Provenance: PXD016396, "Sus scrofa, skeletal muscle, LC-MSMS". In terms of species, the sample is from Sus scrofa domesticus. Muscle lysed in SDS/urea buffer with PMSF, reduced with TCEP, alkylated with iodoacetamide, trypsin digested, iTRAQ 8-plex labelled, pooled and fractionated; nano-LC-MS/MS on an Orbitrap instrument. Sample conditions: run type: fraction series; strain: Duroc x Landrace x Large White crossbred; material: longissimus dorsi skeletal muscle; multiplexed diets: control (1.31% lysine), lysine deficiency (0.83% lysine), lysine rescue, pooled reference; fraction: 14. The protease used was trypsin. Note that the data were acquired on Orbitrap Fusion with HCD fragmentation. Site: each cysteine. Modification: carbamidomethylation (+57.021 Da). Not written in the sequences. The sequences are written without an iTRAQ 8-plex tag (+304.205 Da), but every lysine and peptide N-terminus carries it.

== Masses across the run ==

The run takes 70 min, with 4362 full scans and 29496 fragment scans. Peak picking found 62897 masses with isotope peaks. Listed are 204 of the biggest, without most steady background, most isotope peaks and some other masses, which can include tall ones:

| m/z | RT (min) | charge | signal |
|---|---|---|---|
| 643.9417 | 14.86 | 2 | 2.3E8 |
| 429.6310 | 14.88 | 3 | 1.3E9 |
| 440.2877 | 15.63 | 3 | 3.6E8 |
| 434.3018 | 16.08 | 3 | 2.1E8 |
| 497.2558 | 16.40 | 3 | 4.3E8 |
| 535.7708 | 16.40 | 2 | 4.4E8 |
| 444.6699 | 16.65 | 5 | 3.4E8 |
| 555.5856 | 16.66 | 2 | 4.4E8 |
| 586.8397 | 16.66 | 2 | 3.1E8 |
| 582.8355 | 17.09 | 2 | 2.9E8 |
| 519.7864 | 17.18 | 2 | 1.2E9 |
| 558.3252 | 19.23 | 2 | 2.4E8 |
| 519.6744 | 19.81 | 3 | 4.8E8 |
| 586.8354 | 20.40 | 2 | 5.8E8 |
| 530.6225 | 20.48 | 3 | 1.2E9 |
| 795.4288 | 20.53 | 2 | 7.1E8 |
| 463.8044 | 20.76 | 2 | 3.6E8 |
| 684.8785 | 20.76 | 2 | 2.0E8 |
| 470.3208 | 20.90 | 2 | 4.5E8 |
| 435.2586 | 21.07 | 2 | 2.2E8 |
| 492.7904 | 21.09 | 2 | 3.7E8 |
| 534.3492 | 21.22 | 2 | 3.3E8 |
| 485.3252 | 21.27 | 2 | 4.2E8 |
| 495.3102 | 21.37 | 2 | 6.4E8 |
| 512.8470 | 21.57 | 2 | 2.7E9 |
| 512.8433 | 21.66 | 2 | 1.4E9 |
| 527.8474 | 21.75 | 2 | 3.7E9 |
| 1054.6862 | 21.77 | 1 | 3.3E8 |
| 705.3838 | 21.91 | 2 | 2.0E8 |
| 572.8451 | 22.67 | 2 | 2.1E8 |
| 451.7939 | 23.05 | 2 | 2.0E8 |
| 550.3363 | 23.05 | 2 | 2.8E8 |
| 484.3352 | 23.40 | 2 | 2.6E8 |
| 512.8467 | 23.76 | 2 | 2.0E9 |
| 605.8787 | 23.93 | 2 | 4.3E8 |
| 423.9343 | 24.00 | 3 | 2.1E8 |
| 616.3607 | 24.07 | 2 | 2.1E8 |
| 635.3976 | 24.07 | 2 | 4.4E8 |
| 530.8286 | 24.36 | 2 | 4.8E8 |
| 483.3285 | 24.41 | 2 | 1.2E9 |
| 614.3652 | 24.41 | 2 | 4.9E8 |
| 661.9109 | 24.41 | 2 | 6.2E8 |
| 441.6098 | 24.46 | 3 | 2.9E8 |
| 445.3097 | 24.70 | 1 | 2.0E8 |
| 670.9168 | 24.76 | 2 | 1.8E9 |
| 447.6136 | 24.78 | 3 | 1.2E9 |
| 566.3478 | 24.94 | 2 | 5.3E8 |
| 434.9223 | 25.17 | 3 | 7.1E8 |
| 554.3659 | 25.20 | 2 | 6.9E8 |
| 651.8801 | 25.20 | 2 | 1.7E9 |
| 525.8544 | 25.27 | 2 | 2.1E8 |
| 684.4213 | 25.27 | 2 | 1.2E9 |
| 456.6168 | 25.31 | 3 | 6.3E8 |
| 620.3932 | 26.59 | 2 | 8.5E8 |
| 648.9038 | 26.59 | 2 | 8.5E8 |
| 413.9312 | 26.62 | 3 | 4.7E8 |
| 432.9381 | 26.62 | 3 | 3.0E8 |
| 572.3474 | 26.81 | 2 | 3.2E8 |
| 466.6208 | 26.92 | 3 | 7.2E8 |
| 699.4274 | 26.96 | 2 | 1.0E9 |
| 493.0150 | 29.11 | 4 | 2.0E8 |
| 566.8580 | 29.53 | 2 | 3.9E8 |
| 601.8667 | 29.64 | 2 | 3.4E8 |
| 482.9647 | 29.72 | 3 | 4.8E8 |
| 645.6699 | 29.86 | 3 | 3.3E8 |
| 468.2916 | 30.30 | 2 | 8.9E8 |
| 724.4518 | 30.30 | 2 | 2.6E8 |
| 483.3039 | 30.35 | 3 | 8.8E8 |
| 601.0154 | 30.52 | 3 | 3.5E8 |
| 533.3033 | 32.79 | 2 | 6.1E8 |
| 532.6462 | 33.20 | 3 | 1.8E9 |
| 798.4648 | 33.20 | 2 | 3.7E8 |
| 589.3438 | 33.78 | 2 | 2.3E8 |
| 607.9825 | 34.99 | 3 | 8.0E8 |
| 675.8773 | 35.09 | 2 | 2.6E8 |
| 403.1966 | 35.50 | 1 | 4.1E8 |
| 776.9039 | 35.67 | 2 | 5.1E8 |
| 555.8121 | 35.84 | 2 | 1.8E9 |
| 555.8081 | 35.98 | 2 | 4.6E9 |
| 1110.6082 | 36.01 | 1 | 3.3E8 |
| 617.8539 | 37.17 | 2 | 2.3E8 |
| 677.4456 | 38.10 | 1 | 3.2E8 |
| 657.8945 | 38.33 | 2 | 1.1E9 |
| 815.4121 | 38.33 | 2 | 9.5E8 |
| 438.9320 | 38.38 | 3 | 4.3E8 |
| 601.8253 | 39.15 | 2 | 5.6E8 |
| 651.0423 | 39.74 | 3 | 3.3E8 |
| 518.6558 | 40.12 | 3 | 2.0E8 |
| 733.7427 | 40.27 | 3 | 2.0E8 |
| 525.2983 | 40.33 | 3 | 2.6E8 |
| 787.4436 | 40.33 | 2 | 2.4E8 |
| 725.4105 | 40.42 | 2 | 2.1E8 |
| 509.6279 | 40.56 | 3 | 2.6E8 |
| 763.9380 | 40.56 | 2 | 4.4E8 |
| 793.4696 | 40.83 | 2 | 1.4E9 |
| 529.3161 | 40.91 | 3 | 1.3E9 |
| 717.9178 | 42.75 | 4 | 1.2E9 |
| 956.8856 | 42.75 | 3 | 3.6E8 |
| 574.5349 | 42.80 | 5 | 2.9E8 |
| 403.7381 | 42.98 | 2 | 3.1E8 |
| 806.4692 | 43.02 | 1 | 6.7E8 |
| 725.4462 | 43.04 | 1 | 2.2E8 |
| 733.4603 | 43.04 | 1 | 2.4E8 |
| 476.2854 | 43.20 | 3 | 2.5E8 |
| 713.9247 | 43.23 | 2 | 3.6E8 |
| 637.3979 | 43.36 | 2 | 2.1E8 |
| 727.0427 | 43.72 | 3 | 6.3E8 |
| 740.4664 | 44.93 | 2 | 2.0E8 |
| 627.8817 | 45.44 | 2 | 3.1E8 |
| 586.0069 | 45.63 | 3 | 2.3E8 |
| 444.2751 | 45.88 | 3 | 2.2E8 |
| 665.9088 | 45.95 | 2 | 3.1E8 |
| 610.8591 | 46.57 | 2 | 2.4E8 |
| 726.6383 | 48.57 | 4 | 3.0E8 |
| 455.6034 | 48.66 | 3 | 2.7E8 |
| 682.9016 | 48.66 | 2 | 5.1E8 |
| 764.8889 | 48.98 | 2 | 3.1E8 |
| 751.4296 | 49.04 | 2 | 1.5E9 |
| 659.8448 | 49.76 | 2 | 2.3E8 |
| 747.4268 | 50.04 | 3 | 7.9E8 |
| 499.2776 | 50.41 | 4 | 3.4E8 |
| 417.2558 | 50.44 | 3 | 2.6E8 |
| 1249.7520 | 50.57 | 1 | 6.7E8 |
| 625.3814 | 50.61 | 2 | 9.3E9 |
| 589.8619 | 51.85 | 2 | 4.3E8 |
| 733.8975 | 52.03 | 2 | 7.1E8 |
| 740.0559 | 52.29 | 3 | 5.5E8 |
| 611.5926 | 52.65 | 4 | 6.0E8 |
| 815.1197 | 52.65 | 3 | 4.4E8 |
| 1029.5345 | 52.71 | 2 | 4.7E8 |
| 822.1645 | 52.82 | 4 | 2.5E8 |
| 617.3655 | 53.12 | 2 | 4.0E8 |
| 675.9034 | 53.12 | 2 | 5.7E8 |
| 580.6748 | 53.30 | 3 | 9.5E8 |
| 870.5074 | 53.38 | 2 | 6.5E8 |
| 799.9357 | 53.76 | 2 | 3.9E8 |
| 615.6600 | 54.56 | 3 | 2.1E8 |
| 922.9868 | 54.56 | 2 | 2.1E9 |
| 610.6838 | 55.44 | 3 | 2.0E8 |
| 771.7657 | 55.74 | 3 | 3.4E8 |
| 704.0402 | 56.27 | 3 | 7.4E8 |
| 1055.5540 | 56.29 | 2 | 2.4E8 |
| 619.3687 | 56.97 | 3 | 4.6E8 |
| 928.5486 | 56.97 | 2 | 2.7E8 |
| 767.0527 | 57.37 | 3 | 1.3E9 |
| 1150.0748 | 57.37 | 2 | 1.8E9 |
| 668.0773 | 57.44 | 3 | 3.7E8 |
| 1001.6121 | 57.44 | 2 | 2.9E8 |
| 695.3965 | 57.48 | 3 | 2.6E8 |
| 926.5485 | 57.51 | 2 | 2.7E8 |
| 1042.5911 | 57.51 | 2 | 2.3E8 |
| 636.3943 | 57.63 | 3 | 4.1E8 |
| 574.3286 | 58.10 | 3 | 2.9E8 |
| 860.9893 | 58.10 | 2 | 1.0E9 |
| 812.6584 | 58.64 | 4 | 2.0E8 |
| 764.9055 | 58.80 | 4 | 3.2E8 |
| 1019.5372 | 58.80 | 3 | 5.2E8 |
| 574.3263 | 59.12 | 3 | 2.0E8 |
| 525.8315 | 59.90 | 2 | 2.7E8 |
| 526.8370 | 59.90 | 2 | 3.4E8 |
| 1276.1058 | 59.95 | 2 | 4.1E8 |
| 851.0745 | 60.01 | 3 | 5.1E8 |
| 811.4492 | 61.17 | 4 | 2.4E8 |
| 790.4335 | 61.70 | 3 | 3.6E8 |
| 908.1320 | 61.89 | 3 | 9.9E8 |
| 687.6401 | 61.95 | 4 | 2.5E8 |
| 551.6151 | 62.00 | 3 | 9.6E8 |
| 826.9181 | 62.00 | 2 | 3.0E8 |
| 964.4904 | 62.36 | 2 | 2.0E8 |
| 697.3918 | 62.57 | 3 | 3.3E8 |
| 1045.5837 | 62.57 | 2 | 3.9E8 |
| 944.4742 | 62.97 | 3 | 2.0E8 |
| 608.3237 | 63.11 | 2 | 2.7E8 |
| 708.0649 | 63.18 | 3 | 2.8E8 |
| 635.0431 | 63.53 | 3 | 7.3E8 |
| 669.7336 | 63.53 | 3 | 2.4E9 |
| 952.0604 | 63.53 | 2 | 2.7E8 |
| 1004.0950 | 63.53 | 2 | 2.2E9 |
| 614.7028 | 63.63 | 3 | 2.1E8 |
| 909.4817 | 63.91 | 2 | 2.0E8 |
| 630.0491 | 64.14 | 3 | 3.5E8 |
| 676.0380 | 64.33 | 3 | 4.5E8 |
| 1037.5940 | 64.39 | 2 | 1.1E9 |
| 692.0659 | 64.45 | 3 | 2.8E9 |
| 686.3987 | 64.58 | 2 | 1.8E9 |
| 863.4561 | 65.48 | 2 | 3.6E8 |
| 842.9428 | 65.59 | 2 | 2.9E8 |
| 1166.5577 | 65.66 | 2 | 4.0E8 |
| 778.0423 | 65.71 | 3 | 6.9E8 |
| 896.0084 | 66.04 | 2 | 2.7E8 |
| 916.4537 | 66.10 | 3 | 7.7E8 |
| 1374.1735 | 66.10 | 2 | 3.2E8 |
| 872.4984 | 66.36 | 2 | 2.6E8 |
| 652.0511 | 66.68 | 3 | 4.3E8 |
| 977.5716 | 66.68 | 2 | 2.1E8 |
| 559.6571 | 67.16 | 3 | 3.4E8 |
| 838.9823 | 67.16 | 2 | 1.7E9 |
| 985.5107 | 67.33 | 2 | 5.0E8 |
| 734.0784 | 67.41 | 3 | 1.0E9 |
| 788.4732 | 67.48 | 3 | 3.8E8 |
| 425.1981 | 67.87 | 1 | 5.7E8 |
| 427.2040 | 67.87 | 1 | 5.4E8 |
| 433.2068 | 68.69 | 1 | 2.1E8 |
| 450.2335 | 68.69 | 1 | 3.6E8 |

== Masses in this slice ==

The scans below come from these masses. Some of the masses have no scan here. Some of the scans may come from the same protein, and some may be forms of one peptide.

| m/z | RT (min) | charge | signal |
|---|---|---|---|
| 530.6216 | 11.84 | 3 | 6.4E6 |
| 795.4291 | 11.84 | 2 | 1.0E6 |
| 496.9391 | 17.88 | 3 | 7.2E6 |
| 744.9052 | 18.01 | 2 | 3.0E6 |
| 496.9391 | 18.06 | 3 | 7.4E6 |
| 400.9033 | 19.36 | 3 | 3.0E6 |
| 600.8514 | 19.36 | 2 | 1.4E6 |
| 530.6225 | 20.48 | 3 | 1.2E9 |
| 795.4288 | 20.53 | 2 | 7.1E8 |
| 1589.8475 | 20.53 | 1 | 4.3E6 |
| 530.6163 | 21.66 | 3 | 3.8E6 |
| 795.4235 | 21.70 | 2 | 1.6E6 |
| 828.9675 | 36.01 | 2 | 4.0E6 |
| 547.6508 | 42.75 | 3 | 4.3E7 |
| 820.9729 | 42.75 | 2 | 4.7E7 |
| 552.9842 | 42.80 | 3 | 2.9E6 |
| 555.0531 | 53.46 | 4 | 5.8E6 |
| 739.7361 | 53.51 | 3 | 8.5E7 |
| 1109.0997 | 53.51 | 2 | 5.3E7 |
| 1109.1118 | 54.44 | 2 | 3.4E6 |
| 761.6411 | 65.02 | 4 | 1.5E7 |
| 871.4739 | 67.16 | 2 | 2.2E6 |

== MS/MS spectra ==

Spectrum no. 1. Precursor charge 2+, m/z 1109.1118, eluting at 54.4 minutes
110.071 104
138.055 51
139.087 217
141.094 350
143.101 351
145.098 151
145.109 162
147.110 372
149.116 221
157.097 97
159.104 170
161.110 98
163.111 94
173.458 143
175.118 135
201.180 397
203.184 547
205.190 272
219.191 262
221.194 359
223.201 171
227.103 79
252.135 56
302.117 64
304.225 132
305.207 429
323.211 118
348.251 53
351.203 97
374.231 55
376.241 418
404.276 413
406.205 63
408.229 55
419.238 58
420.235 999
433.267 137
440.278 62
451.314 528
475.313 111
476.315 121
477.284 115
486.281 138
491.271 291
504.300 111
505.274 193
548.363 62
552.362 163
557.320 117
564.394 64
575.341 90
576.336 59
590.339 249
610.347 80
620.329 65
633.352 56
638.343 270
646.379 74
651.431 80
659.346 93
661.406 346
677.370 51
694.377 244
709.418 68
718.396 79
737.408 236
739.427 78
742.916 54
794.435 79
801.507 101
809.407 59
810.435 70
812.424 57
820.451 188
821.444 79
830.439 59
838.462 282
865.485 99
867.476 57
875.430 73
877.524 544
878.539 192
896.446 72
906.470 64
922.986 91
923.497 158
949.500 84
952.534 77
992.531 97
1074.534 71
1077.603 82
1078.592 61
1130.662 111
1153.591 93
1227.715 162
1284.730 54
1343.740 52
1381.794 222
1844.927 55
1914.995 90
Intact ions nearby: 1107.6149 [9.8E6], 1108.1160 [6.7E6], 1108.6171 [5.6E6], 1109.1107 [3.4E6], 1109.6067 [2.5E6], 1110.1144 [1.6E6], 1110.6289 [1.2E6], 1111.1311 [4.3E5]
What it could be:
  VAN(+0.98)GAFTGEISP(+15.99)GMIK, 40%
  VAN(+0.98)GAFTGEISPGM(+15.99)IK, 10%
The site of the modification is ambiguous.
Source protein: Triosephosphate isomerase (A0A8D1F0W1), if the peptide is right
Marked peaks (top candidate): tag ion at 305.207; b1 at 404.276; y1 at 451.314; b2 at 475.313; y2 at 564.394; b3 at 590.339; b5 at 718.396; y6 at 952.534

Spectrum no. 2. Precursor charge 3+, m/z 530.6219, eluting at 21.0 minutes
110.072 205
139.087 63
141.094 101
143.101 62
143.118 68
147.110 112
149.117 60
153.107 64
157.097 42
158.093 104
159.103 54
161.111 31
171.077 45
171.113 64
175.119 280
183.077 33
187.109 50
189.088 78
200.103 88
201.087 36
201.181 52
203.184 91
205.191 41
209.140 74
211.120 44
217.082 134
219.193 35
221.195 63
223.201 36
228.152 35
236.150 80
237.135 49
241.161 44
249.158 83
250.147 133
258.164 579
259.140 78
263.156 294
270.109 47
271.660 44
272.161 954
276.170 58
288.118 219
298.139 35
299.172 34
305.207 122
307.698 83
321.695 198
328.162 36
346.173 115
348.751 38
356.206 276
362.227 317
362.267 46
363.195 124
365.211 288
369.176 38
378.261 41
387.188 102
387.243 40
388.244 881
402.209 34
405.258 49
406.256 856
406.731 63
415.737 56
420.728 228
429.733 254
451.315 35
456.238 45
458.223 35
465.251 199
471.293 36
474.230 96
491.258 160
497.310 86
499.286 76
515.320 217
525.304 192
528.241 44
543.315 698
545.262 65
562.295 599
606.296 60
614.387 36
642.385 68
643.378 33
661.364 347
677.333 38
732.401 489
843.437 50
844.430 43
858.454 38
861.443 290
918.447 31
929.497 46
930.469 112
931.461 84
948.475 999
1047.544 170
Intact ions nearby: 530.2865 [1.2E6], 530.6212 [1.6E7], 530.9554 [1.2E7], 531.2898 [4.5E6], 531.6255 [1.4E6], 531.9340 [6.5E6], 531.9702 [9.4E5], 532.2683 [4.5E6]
What it could be:
  THVSEAVAQSTR, 99%
Source protein: Triosephosphate isomerase (A0A8D1F0W1)
Marked peaks: immonium H at 110.072; int AV-CO at 143.118; y1-NH3 at 158.093; int ST-H2O at 171.077; int AV at 171.113; y1 at 175.119; int EA-H2O at 183.077; int VS at 187.109; int ST at 189.088; int AQ at 200.103; int EA at 201.087; int HV-CO at 209.140; int SE at 217.082; int HV at 237.135; y2-NH3 at 259.140; b2-H2O 2+ at 263.156; int SEA-H2O at 270.109; b2 2+ at 272.161; y2 at 276.170; int SEA at 288.118; int VAQ at 299.172; b3 2+ at 321.695; y3-NH3 at 346.173; b4-H2O 2+ at 356.206; y3 at 363.195; b4 2+ at 365.211; a1 at 378.261; int VSEA at 387.188; b1 at 406.256; b5-H2O 2+ at 420.728; b5 2+ at 429.733; b6 2+ at 465.251; y4-NH3 at 474.230; y4 at 491.258; a2 at 515.320; b2-H2O at 525.304; b2 at 543.315; y5-NH3 at 545.262; y5 at 562.295; a3 at 614.387; b3 at 642.385; y6 at 661.364; y7 at 732.401; y8-H2O at 843.437; y8-NH3 at 844.430; b5 at 858.454; y8 at 861.443; b6 at 929.497; y9-H2O at 930.469; y9-NH3 at 931.461; y9 at 948.475; y10 at 1047.544

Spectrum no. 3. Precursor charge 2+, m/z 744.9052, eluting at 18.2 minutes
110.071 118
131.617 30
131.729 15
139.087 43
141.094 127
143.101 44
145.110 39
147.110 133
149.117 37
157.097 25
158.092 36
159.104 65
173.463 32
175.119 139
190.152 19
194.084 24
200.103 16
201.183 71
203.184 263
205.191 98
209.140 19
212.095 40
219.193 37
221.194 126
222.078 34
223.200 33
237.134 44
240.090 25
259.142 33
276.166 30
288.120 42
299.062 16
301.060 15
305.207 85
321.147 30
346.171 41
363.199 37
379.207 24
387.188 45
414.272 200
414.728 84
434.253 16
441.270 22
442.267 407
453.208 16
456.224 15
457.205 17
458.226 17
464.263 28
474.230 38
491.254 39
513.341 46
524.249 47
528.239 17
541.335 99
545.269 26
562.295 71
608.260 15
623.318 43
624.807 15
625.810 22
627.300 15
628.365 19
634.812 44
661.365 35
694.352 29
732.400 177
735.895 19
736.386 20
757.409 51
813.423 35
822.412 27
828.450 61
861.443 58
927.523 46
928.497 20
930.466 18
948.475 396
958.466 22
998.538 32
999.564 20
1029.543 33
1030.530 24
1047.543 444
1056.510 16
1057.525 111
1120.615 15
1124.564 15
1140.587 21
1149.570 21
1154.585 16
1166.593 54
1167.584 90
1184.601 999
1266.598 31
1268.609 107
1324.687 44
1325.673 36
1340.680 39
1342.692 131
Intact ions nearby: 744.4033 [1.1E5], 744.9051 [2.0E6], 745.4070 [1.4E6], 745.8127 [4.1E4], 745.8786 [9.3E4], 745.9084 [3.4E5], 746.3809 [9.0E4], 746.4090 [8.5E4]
Relative to scan 2, this peptide measures about 101.05 Da lighter. The peaks in common include scan 2's y3, y4, y5, y6, y7, y8, y9 and y10. Shifted by that mass, divided by the ion's charge: scan 2's b2 to 442.267 (b1 here), b3 to 541.335 (b2 here), b5 to 757.409 (b4 here), b6 to 828.450 (b5 here), b6 2+ to 414.728 (b5 2+ here).
What it could be:
  HVSEAVAQSTR, 99%
Source protein: Triosephosphate isomerase (A0A8D1F0W1)
Marked peaks: immonium H at 110.071; y1-NH3 at 158.092; y1 at 175.119; int AQ at 200.103; y2-NH3 at 259.142; y2 at 276.166; int SEA at 288.120; y3-NH3 at 346.171; y3 at 363.199; int VSEA at 387.188; a1 at 414.272; b5 2+ at 414.728; b1 at 442.267; b6 2+ at 464.263; y4-NH3 at 474.230; y4 at 491.254; a2 at 513.341; b2 at 541.335; y5-NH3 at 545.269; y5 at 562.295; b3 at 628.365; y6 at 661.365; y7 at 732.400; parent-H2O 2+ at 735.895; parent-NH3 2+ at 736.386; b4 at 757.409; b5 at 828.450; y8 at 861.443; b6 at 927.523; y9-H2O at 930.466; y9 at 948.475; b7 at 998.538; y10-H2O at 1029.543; y10-NH3 at 1030.530; y10 at 1047.543

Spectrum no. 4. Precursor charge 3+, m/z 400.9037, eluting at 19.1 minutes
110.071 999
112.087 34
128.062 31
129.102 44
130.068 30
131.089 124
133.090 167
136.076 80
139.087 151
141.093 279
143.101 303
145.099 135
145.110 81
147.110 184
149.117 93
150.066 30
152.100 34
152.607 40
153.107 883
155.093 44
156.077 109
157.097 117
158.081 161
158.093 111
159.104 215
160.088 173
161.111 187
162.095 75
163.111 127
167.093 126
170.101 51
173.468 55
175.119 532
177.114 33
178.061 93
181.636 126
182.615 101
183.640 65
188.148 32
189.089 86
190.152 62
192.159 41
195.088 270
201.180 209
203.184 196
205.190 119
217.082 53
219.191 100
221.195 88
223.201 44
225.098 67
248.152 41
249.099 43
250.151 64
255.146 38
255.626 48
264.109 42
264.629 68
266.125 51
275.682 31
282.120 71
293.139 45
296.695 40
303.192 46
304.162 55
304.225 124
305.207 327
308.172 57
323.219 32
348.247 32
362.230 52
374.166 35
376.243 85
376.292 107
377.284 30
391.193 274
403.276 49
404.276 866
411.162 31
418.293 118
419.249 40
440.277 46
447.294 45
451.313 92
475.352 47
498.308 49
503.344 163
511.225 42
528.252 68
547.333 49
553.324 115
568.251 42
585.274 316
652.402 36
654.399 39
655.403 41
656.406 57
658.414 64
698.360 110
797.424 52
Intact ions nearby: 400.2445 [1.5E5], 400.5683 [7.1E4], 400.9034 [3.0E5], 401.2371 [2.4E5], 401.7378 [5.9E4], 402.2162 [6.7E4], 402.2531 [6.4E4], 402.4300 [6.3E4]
What it could be:
  VVLGHSER, 99%
Source protein: Triosephosphate isomerase (A0A8D1F0W1)
Marked peaks: immonium H at 110.071; immonium R-NH3 at 112.087; y1-NH3 at 158.093; y1 at 175.119; y4-H2O 2+ at 255.626; int GHS-H2O at 264.109; y4 2+ at 264.629; int GHS at 282.120; y5 2+ at 293.139; y2 at 304.162; int LGH at 308.172; y3-NH3 at 374.166; a1 at 376.292; y3 at 391.193; b1 at 404.276; int GHSE at 411.162; b6-H2O 2+ at 440.277; a2 at 475.352; b2 at 503.344; y4-NH3 at 511.225; y4 at 528.252; y5-NH3 at 568.251; y5 at 585.274; y6 at 698.360; y7 at 797.424

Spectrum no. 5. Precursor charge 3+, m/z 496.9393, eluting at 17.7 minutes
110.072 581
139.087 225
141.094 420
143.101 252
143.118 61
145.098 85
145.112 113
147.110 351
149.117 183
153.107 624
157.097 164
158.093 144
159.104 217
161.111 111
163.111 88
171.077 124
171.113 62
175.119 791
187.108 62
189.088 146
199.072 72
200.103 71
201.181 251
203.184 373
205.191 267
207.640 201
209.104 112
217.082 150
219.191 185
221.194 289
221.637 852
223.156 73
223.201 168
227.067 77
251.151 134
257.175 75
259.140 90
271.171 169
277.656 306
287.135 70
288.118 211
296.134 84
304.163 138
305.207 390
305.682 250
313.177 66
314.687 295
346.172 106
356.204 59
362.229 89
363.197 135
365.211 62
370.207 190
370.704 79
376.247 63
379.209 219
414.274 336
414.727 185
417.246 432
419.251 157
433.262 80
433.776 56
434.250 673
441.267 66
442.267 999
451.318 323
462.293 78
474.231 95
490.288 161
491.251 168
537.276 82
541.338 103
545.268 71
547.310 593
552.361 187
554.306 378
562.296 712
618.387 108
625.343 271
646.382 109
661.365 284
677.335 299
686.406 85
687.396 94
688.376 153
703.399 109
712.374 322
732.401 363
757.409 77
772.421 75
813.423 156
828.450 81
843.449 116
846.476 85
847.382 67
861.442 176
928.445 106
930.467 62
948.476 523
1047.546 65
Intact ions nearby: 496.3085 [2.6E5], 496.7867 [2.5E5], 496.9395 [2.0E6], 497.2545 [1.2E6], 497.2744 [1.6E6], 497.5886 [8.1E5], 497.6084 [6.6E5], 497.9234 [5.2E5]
Same neutral mass as scan 3, at another charge and at about the same time. The peaks in common include that scan's y3, y4, y5, y6, y7, y8, y9 and y10.
What it could be:
  HVSEAVAQSTR, 99%
Source protein: Triosephosphate isomerase (A0A8D1F0W1)
Marked peaks: immonium H at 110.072; y1-NH3 at 158.093; y1 at 175.119; b1 2+ at 221.637; y2-NH3 at 259.140; b2 2+ at 271.171; int AQS at 287.135; int SEA at 288.118; b3-H2O 2+ at 305.682; b3 2+ at 314.687; y3-NH3 at 346.172; y3 at 363.197; b4-H2O 2+ at 370.207; b4 2+ at 379.209; a1 at 414.274; b5 2+ at 414.727; b1 at 442.267; y4-NH3 at 474.231; y4 at 491.251; b2 at 541.338; y5-NH3 at 545.268; y5 at 562.296; y6 at 661.365; y7 at 732.401; b4 at 757.409; b5 at 828.450; y8 at 861.442; y9-H2O at 930.467; y9 at 948.476; y10 at 1047.546

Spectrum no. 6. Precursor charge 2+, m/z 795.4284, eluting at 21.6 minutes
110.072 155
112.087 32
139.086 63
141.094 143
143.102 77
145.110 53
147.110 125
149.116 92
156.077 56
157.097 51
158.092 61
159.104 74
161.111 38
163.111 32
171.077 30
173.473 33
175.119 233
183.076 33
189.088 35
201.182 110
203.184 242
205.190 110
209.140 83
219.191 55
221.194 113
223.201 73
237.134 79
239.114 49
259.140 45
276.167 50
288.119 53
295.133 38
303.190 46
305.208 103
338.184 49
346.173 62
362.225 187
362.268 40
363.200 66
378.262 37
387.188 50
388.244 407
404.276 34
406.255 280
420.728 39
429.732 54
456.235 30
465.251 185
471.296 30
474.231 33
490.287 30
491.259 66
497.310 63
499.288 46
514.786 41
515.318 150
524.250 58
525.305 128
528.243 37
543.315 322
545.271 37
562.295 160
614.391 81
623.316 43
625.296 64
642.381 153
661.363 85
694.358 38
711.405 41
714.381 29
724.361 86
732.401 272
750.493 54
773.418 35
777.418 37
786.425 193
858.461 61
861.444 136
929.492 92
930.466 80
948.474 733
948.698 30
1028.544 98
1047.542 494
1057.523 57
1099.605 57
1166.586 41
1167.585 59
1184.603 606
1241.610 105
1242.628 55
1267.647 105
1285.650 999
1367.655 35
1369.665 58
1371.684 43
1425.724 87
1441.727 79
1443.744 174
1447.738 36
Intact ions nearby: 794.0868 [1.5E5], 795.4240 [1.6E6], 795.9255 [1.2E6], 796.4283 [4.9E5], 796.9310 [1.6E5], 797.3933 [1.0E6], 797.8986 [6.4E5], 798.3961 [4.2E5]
The same neutral mass as scan 2, in a different charge state. Recurring here: that scan's y3, y4, y5, y6, y7, y8, y9 and y10.
What it could be:
  THVSEAVAQSTR, 99%
Source protein: Triosephosphate isomerase (A0A8D1F0W1)
Marked peaks: immonium H at 110.072; immonium R-NH3 at 112.087; y1-NH3 at 158.092; int ST-H2O at 171.077; y1 at 175.119; int ST at 189.088; int HV-CO at 209.140; int HV at 237.134; y2-NH3 at 259.140; y2 at 276.167; int SEA at 288.119; y3-NH3 at 346.173; y3 at 363.200; a1 at 378.262; int VSEA at 387.188; b6 2+ at 465.251; y4-NH3 at 474.231; y4 at 491.259; b7 2+ at 514.786; b2-H2O at 525.305; b2 at 543.315; y5-NH3 at 545.271; y5 at 562.295; a3 at 614.391; b3 at 642.381; y6 at 661.363; b4-H2O at 711.405; y7 at 732.401; parent-H2O 2+ at 786.425; b5 at 858.461; y8 at 861.444; b6 at 929.492; y9-H2O at 930.466; y9 at 948.474; y10 at 1047.542; b8 at 1099.605; y11-H2O at 1166.586; y11-NH3 at 1167.585; y11 at 1184.603

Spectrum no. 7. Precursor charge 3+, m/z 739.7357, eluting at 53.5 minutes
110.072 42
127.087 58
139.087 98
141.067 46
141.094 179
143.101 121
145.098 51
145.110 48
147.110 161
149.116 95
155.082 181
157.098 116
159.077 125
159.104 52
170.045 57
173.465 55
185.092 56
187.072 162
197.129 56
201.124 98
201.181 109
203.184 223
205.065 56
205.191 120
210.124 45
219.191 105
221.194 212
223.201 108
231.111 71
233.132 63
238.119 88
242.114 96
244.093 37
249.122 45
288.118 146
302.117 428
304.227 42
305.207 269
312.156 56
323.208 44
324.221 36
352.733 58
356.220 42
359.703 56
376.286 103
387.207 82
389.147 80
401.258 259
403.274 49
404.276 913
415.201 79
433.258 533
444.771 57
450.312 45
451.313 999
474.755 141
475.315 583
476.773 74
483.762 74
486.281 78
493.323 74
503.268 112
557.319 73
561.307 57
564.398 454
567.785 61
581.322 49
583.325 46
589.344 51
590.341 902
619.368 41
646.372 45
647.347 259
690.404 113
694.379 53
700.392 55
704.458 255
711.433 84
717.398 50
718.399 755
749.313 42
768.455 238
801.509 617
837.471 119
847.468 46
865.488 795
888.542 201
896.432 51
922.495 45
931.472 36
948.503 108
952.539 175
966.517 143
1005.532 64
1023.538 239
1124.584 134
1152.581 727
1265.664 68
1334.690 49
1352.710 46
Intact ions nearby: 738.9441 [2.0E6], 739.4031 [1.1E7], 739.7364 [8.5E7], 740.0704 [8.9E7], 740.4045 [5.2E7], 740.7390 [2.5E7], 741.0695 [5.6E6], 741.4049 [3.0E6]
What it could be:
  VAN(+0.98)GAFTGEISPGM(+15.99)IK, 98%
Source protein: Triosephosphate isomerase (A0A8D1F0W1)
Marked peaks: int PG-CO at 127.087; int TG-H2O at 141.067; int PG at 155.082; int SP-CO at 157.098; int TG at 159.077; int SP at 185.092; int AN(+0.98) at 187.072; int IS at 201.124; int GM(+15.99) at 205.065; int FT-H2O at 231.111; int SPG at 242.114; int AN(+0.98)G at 244.093; int FT at 249.122; int TGE at 288.118; int PGM(+15.99) at 302.117; y3-CH4SO 2+ at 324.221; y3 2+ at 356.220; a1 at 376.286; int SPGM(+15.99) at 389.147; y5-CH4SO 2+ at 401.258; b1 at 404.276; int PGM(+15.99)I at 415.201; y5 2+ at 433.258; y6-CH4SO 2+ at 444.771; y1 at 451.313; b2 at 475.315; y6 2+ at 476.773; y2 at 564.398; b3 at 590.341; a5 at 690.404; b5-H2O at 700.392; y4-CH4SO at 704.458; y3 at 711.433; b5 at 718.399; y4 at 768.455; y5-CH4SO at 801.509; b6-H2O at 847.468; y6-CH4SO at 888.542; b7-H2O at 948.503; y6 at 952.539; b7 at 966.517; b8-H2O at 1005.532; b8 at 1023.538; a9 at 1124.584; b9 at 1152.581; b10 at 1265.664; b11-H2O at 1334.690; b11 at 1352.710

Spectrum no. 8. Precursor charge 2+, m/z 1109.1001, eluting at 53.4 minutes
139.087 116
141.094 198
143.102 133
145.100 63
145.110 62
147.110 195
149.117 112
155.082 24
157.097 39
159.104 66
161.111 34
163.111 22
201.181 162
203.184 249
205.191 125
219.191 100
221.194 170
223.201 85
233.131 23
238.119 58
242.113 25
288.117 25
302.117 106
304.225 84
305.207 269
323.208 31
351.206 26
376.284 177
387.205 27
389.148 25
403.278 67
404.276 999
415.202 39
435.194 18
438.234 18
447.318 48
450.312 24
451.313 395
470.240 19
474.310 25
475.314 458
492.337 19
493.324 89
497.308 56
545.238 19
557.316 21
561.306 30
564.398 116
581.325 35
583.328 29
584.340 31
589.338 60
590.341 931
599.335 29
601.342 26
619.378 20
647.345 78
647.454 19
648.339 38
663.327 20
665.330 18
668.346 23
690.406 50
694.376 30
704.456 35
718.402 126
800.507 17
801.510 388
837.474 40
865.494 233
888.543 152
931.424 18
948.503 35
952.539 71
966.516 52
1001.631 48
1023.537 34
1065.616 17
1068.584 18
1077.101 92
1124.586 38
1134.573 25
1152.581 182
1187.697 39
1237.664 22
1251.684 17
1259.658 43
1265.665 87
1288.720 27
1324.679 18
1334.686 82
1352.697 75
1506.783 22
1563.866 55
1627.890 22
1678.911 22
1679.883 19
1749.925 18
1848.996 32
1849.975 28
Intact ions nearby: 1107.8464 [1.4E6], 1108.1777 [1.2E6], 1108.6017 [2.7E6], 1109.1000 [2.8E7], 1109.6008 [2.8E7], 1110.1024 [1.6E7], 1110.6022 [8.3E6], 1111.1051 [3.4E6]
The same neutral mass as scan 7, at another charge and at about the same time. A modification may sit on another residue here, which would move the fragments between the two sites. The peaks in common include that scan's b7, b8, b9, b10, b11, y1, y2 and y6.
What it could be:
  VAN(+0.98)GAFTGEISP(+15.99)GMIK, 60%
  VAN(+0.98)GAFTGEISPGM(+15.99)IK, 35%
The site of the modification is ambiguous.
Source protein: Triosephosphate isomerase (A0A8D1F0W1)
Marked peaks (top candidate): int TGE at 288.117; int P(+15.99)GM at 302.117; a1 at 376.284; int SP(+15.99)GM at 389.148; b1 at 404.276; int P(+15.99)GMI at 415.202; a2 at 447.318; y1 at 451.313; b2 at 475.314; y2 at 564.398; b3 at 590.341; a5 at 690.406; b5 at 718.402; b7-H2O at 948.503; y6 at 952.539; b7 at 966.516; b8 at 1023.537; y7 at 1065.616; a9 at 1124.586; b9-H2O at 1134.573; b9 at 1152.581; a10 at 1237.664; y9 at 1251.684; b10 at 1265.665; b11-H2O at 1334.686; b11 at 1352.697

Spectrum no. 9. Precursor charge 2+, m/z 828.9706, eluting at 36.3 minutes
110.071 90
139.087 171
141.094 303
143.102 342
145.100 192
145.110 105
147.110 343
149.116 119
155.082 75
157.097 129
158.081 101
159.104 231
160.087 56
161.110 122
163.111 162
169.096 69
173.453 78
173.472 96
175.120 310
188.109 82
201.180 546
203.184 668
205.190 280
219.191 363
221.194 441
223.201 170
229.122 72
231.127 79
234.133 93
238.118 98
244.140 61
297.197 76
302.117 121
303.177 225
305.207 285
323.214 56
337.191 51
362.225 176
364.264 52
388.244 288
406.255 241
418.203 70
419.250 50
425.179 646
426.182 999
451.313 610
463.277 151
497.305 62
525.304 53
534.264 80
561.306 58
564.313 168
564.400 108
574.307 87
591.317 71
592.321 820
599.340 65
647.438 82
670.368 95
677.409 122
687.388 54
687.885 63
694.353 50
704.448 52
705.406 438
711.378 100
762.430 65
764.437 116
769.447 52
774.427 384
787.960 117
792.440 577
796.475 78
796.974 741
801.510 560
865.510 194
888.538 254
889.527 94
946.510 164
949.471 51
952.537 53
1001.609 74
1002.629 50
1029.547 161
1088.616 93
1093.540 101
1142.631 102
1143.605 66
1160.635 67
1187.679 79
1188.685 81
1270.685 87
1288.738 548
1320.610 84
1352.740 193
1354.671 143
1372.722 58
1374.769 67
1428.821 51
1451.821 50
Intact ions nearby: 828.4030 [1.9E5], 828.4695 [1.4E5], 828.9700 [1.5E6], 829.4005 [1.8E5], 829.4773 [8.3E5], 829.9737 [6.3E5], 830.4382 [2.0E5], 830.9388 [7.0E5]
Compared with scan 7, this peptide measures about 560.26 Da lighter. Recurring here: that scan's y1, y2 and y6. Moved by the same mass: that scan's b7 to 406.255 (b1 here), b8 to 463.277 (b2 here), b9 to 592.321 (b3 here), b10 to 705.406 (b4 here), b11 to 792.440 (b5 here).
What it could be:
  TGEISPGM(+15.99)IK, 90%
  TGEISP(+15.99)GMIK, 5%
The site of the modification is ambiguous.
Source protein: Triosephosphate isomerase (A0A8D1F0W1)
Marked peaks (top candidate): int PGM(+15.99) at 302.117; b1 at 406.255; y1 at 451.313; b2 at 463.277; y2 at 564.400; b3-H2O at 574.307; b3 at 592.321; y3-CH4SO at 647.438; a4 at 677.409; b4-H2O at 687.388; b4 at 705.406; a5 at 764.437; b5-H2O at 774.427; b5 at 792.440; parent-CH4SO 2+ at 796.974; y5-CH4SO at 801.510; y5 at 865.510; y6-CH4SO at 888.538; b7 at 946.510; y6 at 952.537; b8-CH4SO at 1029.547; b8 at 1093.540; b9-CH4SO at 1142.631; y9-CH4SO at 1187.679; y9-CH4SO M+1 at 1188.685

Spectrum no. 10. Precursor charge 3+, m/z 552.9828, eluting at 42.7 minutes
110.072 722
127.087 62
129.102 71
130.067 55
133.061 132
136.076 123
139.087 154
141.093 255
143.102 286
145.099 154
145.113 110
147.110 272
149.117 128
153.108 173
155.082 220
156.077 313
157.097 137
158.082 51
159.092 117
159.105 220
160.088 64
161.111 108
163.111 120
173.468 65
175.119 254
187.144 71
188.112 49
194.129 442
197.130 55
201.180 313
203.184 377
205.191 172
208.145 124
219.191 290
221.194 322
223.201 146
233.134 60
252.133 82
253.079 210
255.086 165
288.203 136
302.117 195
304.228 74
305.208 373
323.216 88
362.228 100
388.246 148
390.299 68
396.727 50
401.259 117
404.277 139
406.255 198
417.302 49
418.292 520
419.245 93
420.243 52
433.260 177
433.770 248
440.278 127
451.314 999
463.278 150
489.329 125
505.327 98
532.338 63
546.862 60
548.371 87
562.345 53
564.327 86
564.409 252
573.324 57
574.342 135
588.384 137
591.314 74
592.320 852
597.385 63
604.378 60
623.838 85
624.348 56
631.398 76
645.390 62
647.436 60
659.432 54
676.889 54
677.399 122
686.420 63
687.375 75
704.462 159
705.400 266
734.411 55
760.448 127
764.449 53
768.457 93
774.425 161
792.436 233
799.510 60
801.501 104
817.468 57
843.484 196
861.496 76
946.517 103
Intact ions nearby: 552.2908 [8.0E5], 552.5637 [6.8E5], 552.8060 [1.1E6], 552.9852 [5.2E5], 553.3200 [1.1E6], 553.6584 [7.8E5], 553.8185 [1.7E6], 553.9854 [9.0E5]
The same neutral mass as scan 9, at another charge, but 6 min later. Recurring here: scan 9's b1, b2, b3, b4, b5, b7, y1 and y2.
What it could be:
  TGEISPGM(+15.99)IK, 85%
  TGEISP(+15.99)GMIK, 15%
The site of the modification is ambiguous.
Source protein: Triosephosphate isomerase (A0A8D1F0W1)
Marked peaks (top candidate): int PGM(+15.99) at 302.117; y5-CH4SO 2+ at 401.259; b1 at 406.255; y5 2+ at 433.260; y1 at 451.314; b2 at 463.278; a3 at 564.327; y2 at 564.409; b3 at 592.320; y3-CH4SO at 647.436; y4-CH4SO at 704.462; b4 at 705.400; y4 at 768.457; b5-H2O at 774.425; b5 at 792.436; b7 at 946.517

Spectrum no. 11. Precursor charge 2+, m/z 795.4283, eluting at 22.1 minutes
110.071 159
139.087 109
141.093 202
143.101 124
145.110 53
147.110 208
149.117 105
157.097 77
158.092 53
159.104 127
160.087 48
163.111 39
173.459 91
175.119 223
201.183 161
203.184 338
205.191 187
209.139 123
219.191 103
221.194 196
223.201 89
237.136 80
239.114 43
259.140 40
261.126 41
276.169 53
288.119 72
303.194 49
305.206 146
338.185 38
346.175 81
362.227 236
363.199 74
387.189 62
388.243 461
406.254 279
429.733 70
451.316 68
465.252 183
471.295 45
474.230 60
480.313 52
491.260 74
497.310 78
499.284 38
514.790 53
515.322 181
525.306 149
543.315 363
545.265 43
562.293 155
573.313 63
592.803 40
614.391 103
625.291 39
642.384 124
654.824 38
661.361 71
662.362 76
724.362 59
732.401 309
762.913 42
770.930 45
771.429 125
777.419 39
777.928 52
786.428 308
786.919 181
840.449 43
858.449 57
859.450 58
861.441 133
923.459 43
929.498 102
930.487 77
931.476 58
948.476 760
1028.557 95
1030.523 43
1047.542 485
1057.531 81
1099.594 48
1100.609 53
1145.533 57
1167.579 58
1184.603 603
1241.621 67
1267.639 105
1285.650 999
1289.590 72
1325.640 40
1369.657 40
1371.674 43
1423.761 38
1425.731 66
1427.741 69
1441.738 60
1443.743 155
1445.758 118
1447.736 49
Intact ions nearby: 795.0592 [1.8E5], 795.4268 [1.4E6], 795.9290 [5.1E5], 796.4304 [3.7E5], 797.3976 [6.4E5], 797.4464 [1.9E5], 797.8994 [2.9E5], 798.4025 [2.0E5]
Same precursor as scan 6. Recurring here: that scan's y4, y5, y6, y7, y8, y9, y10 and y11.
What it could be:
  THVSEAVAQSTR, 99%
Source protein: Triosephosphate isomerase (A0A8D1F0W1)
Marked peaks: immonium H at 110.071; y1-NH3 at 158.092; y1 at 175.119; int HV-CO at 209.139; int HV at 237.136; y2-NH3 at 259.140; y2 at 276.169; int SEA at 288.119; y3-NH3 at 346.175; y3 at 363.199; int VSEA at 387.189; b1 at 406.254; b6 2+ at 465.252; y4-NH3 at 474.230; y4 at 491.260; b7 2+ at 514.790; a2 at 515.322; b2-H2O at 525.306; b2 at 543.315; y5-NH3 at 545.265; y5 at 562.293; y11 2+ at 592.803; a3 at 614.391; b3 at 642.384; y6 at 661.361; y7 at 732.401; parent-H2O 2+ at 786.428; parent-NH3 2+ at 786.919; b5-H2O at 840.449; b5 at 858.449; b5 M+1 at 859.450; y8 at 861.441; b6 at 929.498; y9 at 948.476; b7 at 1028.557; y10-NH3 at 1030.523; y10 at 1047.542; b8 at 1099.594; y11-NH3 at 1167.579; y11 at 1184.603

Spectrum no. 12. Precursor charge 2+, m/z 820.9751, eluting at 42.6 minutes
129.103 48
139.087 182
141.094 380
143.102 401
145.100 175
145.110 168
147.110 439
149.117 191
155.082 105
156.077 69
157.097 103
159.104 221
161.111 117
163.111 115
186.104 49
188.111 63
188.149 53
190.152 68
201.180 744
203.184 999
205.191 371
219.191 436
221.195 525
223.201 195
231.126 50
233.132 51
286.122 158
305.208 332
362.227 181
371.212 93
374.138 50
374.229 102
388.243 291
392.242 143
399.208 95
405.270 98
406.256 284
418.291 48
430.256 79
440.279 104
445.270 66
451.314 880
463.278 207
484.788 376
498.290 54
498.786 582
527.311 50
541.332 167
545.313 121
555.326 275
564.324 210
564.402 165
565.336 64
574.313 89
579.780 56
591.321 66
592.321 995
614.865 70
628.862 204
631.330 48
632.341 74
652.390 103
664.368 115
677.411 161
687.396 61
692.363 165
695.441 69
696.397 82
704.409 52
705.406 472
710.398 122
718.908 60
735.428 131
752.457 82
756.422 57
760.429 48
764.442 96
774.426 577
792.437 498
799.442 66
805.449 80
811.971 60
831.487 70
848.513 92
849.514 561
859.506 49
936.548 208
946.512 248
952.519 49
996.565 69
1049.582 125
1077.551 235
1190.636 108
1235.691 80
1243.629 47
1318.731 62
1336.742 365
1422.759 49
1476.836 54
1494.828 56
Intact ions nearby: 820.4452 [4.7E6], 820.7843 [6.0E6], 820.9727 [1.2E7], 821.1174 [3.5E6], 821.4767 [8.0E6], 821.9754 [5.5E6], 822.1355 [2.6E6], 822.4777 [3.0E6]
Relative to scan 10, the neutral mass is about 15.99 Da lighter. Recurring here: that scan's b1, b2, b3, b4, b5, b7, y1 and y2. Moved by the same mass: scan 10's y4 to 752.457.
What it could be:
  TGEISPGMIK, 99%
Source protein: Triosephosphate isomerase (A0A8D1F0W1)
Marked peaks: int PGM at 286.122; b1 at 406.256; b2-H2O at 445.270; y1 at 451.314; b2 at 463.278; a3 at 564.324; y2 at 564.402; b3-H2O at 574.313; b3 at 592.321; a4 at 677.411; b4-H2O at 687.396; y3 at 695.441; b4 at 705.406; y4-NH3 at 735.428; y4 at 752.457; a5 at 764.442; b5-H2O at 774.426; b5 at 792.437; parent-H2O 2+ at 811.971; y5 at 849.514; y6 at 936.548; b7 at 946.512; b8 at 1077.551; b9 at 1190.636; y9 at 1235.691

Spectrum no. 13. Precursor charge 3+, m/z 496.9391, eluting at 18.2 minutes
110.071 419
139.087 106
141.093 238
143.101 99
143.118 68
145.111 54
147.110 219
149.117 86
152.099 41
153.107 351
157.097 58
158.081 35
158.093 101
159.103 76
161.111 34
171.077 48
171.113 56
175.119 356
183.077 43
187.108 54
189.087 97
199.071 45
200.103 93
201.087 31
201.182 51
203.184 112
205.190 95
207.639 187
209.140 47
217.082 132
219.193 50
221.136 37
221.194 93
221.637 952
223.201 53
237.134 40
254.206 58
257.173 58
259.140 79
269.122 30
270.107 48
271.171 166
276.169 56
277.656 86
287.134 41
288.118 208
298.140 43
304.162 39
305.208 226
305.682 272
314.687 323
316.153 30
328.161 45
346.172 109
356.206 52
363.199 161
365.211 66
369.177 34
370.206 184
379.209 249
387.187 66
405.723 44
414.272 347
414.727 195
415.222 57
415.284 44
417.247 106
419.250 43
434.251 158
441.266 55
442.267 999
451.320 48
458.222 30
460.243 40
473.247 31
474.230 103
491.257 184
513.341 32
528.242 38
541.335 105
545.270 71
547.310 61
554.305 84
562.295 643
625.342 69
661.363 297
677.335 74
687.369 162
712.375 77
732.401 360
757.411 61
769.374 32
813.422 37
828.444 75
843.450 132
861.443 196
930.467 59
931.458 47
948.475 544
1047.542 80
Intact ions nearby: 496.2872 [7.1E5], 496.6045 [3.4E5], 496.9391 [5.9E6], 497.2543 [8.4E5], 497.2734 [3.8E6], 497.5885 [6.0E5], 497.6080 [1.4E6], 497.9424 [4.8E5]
Same neutral mass as scan 3, in a different charge state and at about the same time. Recurring here: scan 3's y3, y4, y5, y6, y7, y8, y9 and y10.
What it could be:
  HVSEAVAQSTR, 99%
Source protein: Triosephosphate isomerase (A0A8D1F0W1)
Marked peaks: immonium H at 110.071; int AV-CO at 143.118; y1-NH3 at 158.093; int ST-H2O at 171.077; int AV at 171.113; y1 at 175.119; int EA-H2O at 183.077; int VS at 187.108; int ST at 189.087; int SE-H2O at 199.071; int AQ at 200.103; int EA at 201.087; int SE at 217.082; b1 2+ at 221.637; y2-NH3 at 259.140; int AQS-H2O at 269.122; int SEA-H2O at 270.107; b2 2+ at 271.171; y2 at 276.169; int AQS at 287.134; int SEA at 288.118; b3-H2O 2+ at 305.682; b3 2+ at 314.687; y3-NH3 at 346.172; y3 at 363.199; b4-H2O 2+ at 370.206; b4 2+ at 379.209; int VSEA at 387.187; b5-H2O 2+ at 405.723; a1 at 414.272; b5 2+ at 414.727; b1 at 442.267; y4-H2O at 473.247; y4-NH3 at 474.230; y4 at 491.257; a2 at 513.341; b2 at 541.335; y5-NH3 at 545.270; y5 at 562.295; y6 at 661.363; y7 at 732.401; b4 at 757.411; b5 at 828.444; y8 at 861.443; y9-H2O at 930.467; y9-NH3 at 931.458; y9 at 948.475; y10 at 1047.542

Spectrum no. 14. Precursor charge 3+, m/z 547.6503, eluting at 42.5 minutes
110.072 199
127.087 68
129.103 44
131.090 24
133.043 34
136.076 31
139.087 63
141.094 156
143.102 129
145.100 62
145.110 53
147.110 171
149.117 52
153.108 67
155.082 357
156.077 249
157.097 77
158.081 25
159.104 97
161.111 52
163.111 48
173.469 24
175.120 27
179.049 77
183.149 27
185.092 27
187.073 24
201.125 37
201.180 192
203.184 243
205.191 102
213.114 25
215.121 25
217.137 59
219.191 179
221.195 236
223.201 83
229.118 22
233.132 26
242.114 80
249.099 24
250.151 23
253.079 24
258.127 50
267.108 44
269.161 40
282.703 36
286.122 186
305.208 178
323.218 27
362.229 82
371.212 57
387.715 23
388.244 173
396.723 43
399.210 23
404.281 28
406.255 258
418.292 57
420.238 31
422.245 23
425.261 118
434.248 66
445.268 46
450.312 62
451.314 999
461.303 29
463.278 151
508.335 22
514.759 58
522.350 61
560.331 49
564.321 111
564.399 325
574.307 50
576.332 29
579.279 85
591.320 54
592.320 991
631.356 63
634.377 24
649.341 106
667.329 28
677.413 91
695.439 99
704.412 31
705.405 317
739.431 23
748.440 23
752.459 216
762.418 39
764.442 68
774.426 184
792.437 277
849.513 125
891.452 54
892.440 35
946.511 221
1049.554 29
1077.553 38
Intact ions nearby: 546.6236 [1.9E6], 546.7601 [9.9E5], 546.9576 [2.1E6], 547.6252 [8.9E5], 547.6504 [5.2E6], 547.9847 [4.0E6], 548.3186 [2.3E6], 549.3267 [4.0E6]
Same neutral mass as scan 12, at another charge and at about the same time. Shared peaks include that scan's b5, b7, b8, y1, y2, y3, y4 and y5.
What it could be:
  TGEISPGMIK, 99%
Source protein: Triosephosphate isomerase (A0A8D1F0W1)
Marked peaks: int PG-CO at 127.087; int PG at 155.082; int SP-CO at 157.097; int SP at 185.092; int SPG at 242.114; y2 2+ at 282.703; int PGM at 286.122; b1 at 406.255; y5 2+ at 425.261; b2-H2O at 445.268; y1 at 451.314; b2 at 463.278; a3 at 564.321; y2 at 564.399; b3-H2O at 574.307; b3 at 592.320; a4 at 677.413; y3 at 695.439; b4 at 705.405; y4 at 752.459; a5 at 764.442; b5-H2O at 774.426; b5 at 792.437; y5 at 849.513; b7 at 946.511; a8 at 1049.554; b8 at 1077.553

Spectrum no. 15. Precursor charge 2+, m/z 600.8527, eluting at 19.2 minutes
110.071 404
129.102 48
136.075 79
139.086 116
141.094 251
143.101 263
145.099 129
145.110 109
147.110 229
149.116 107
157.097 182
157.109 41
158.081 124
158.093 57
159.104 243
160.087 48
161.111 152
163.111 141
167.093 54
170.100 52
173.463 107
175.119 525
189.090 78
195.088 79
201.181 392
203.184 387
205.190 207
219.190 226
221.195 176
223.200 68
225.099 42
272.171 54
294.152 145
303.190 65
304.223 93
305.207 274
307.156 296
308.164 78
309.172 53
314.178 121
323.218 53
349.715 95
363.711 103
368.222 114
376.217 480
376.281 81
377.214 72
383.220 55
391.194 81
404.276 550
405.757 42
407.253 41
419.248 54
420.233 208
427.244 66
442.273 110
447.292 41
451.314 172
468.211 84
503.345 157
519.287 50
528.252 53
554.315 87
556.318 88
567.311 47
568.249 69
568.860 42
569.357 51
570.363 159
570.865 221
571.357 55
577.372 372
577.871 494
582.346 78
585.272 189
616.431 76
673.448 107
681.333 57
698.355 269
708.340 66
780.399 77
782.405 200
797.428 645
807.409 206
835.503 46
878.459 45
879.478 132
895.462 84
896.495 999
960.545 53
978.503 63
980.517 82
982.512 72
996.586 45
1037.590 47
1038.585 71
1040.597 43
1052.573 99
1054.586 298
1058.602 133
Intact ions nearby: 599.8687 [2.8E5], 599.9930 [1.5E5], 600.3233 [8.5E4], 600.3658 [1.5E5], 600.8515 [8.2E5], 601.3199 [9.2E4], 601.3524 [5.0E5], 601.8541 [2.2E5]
The same neutral mass as scan 4, at another charge and at about the same time. Recurring here: scan 4's b1, b2, y1, y3, y4, y5, y6 and y7.
What it could be:
  VVLGHSER, 99%
Source protein: Triosephosphate isomerase (A0A8D1F0W1)
Marked peaks: immonium H at 110.071; y1-H2O at 157.109; y1-NH3 at 158.093; y1 at 175.119; a1 at 376.281; y3 at 391.194; b1 at 404.276; b5 2+ at 405.757; b2 at 503.345; y4 at 528.252; y5-NH3 at 568.249; y5 at 585.272; b3 at 616.431; b4 at 673.448; y6-NH3 at 681.333; y6 at 698.355; y7-NH3 at 780.399; y7 at 797.428

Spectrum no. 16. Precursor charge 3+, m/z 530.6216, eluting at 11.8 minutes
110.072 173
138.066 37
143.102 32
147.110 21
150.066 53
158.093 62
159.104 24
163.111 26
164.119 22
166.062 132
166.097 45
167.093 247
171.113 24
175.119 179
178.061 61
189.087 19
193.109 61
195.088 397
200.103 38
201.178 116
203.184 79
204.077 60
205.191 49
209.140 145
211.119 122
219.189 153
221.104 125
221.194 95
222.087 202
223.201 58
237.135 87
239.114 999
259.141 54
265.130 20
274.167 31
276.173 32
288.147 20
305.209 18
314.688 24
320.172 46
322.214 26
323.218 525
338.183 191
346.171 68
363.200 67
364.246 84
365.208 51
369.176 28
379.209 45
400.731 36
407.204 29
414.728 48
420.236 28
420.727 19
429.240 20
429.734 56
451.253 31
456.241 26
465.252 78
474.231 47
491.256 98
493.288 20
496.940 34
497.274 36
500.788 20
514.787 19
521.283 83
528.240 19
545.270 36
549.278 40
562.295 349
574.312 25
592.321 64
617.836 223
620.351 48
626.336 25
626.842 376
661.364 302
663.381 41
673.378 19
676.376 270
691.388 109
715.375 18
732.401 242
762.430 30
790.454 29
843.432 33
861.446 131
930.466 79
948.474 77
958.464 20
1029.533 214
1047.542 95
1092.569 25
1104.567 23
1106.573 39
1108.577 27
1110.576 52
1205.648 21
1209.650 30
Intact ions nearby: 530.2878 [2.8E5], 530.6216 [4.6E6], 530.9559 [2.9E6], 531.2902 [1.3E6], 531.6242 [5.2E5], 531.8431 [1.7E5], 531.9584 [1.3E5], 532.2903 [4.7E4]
Same neutral mass as scan 6, in a different charge state, but 10 min earlier. Shared peaks include scan 6's y3, y4, y5, y6, y7, y8, y9 and y10.
What it could be:
  THVSEAVAQSTR, 99%
Source protein: Triosephosphate isomerase (A0A8D1F0W1)
Marked peaks: immonium H at 110.072; y1-NH3 at 158.093; y1 at 175.119; y2-NH3 at 259.141; y3-NH3 at 346.171; y3 at 363.200; b4 2+ at 365.208; b5-H2O 2+ at 420.727; b5 2+ at 429.734; b6 2+ at 465.252; y4-NH3 at 474.231; y4 at 491.256; b7 2+ at 514.787; y5-NH3 at 545.270; y5 at 562.295; y6 at 661.364; y7-NH3 at 715.375; y7 at 732.401; y8-H2O at 843.432; y8 at 861.446; y9-H2O at 930.466; y9 at 948.474; y10-H2O at 1029.533; y10 at 1047.542; b9-H2O at 1209.650

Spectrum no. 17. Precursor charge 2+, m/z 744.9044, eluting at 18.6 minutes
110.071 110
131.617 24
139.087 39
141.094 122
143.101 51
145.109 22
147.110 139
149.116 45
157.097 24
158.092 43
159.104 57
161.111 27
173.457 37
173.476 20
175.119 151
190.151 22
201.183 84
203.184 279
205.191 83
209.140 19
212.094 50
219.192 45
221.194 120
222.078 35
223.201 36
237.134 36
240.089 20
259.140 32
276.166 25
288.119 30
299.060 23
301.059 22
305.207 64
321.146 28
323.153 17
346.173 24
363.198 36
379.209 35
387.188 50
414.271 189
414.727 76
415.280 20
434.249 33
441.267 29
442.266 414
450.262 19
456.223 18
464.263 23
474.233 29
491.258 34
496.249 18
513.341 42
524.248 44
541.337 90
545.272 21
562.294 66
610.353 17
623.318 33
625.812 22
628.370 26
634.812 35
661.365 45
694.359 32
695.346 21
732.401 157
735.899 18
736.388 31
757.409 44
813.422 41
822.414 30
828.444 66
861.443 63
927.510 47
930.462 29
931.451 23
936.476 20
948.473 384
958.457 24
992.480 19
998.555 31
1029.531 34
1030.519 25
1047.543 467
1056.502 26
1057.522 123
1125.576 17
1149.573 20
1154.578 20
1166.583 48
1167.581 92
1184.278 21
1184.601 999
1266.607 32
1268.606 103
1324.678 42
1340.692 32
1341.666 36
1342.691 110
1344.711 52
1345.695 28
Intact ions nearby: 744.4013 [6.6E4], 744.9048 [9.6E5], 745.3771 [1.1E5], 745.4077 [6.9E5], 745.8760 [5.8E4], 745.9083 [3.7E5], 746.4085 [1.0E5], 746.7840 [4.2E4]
The same neutral mass as scan 13, in a different charge state and at about the same time. The peaks in common include scan 13's y3, y4, y5, y6, y7, y8, y9 and y10.
What it could be:
  HVSEAVAQSTR, 99%
Source protein: Triosephosphate isomerase (A0A8D1F0W1)
Marked peaks: immonium H at 110.071; y1-NH3 at 158.092; y1 at 175.119; y2-NH3 at 259.140; y2 at 276.166; int SEA at 288.119; y3-NH3 at 346.173; y3 at 363.198; int VSEA at 387.188; a1 at 414.271; b5 2+ at 414.727; b1 at 442.266; b6 2+ at 464.263; y4-NH3 at 474.233; y4 at 491.258; a2 at 513.341; b2 at 541.337; y5-NH3 at 545.272; y5 at 562.294; b3-H2O at 610.353; b3 at 628.370; y6 at 661.365; y7 at 732.401; parent-H2O 2+ at 735.899; parent-NH3 2+ at 736.388; b4 at 757.409; b5 at 828.444; y8 at 861.443; b6 at 927.510; y9-H2O at 930.462; y9-NH3 at 931.451; y9 at 948.473; b7 at 998.555; y10-H2O at 1029.531; y10-NH3 at 1030.519; y10 at 1047.543

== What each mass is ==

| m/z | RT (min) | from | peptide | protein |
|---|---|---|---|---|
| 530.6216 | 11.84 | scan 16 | THVSEAVAQSTR | Triosephosphate isomerase (A0A8D1F0W1) |
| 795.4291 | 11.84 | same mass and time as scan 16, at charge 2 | THVSEAVAQSTR | Triosephosphate isomerase (A0A8D1F0W1) |
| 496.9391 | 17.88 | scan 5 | HVSEAVAQSTR | Triosephosphate isomerase (A0A8D1F0W1) |
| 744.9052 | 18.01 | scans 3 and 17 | HVSEAVAQSTR | Triosephosphate isomerase (A0A8D1F0W1) |
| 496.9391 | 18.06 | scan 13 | HVSEAVAQSTR | Triosephosphate isomerase (A0A8D1F0W1) |
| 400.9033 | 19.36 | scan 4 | VVLGHSER | Triosephosphate isomerase (A0A8D1F0W1) |
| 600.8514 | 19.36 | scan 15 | VVLGHSER | Triosephosphate isomerase (A0A8D1F0W1) |
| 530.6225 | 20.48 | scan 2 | THVSEAVAQSTR | Triosephosphate isomerase (A0A8D1F0W1) |
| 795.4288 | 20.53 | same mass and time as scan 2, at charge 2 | THVSEAVAQSTR | Triosephosphate isomerase (A0A8D1F0W1) |
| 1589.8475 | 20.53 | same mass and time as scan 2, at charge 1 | THVSEAVAQSTR | Triosephosphate isomerase (A0A8D1F0W1) |
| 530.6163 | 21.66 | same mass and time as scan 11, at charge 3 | THVSEAVAQSTR | Triosephosphate isomerase (A0A8D1F0W1) |
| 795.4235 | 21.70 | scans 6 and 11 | THVSEAVAQSTR | Triosephosphate isomerase (A0A8D1F0W1) |
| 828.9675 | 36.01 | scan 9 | TGEISPGM(+15.99)IK (site uncertain) | Triosephosphate isomerase (A0A8D1F0W1) |
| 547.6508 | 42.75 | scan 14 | TGEISPGMIK | Triosephosphate isomerase (A0A8D1F0W1) |
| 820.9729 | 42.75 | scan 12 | TGEISPGMIK | Triosephosphate isomerase (A0A8D1F0W1) |
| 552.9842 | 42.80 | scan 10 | TGEISPGM(+15.99)IK (site uncertain) | Triosephosphate isomerase (A0A8D1F0W1) |
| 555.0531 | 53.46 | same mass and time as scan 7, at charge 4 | VAN(+0.98)GAFTGEISPGM(+15.99)IK | Triosephosphate isomerase (A0A8D1F0W1) |
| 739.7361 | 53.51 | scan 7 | VAN(+0.98)GAFTGEISPGM(+15.99)IK | Triosephosphate isomerase (A0A8D1F0W1) |
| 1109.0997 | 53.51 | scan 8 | VAN(+0.98)GAFTGEISP(+15.99)GMIK (site uncertain) | Triosephosphate isomerase (A0A8D1F0W1) |
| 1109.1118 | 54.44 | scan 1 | VAN(+0.98)GAFTGEISP(+15.99)GMIK (only a guess) | Triosephosphate isomerase (A0A8D1F0W1), if the peptide is right |
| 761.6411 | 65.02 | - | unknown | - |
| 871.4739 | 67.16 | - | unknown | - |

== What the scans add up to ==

- Scans 2, 3, 4, 5, 6, 7, 8, 9, 10, 11, 12, 13, 14, 15, 16 and 17: 5 peptides of Triosephosphate isomerase (A0A8D1F0W1). These scans cover residues 107-122, 129-136 and 232-243 of its 320 residues. Scan 1 may belong here too.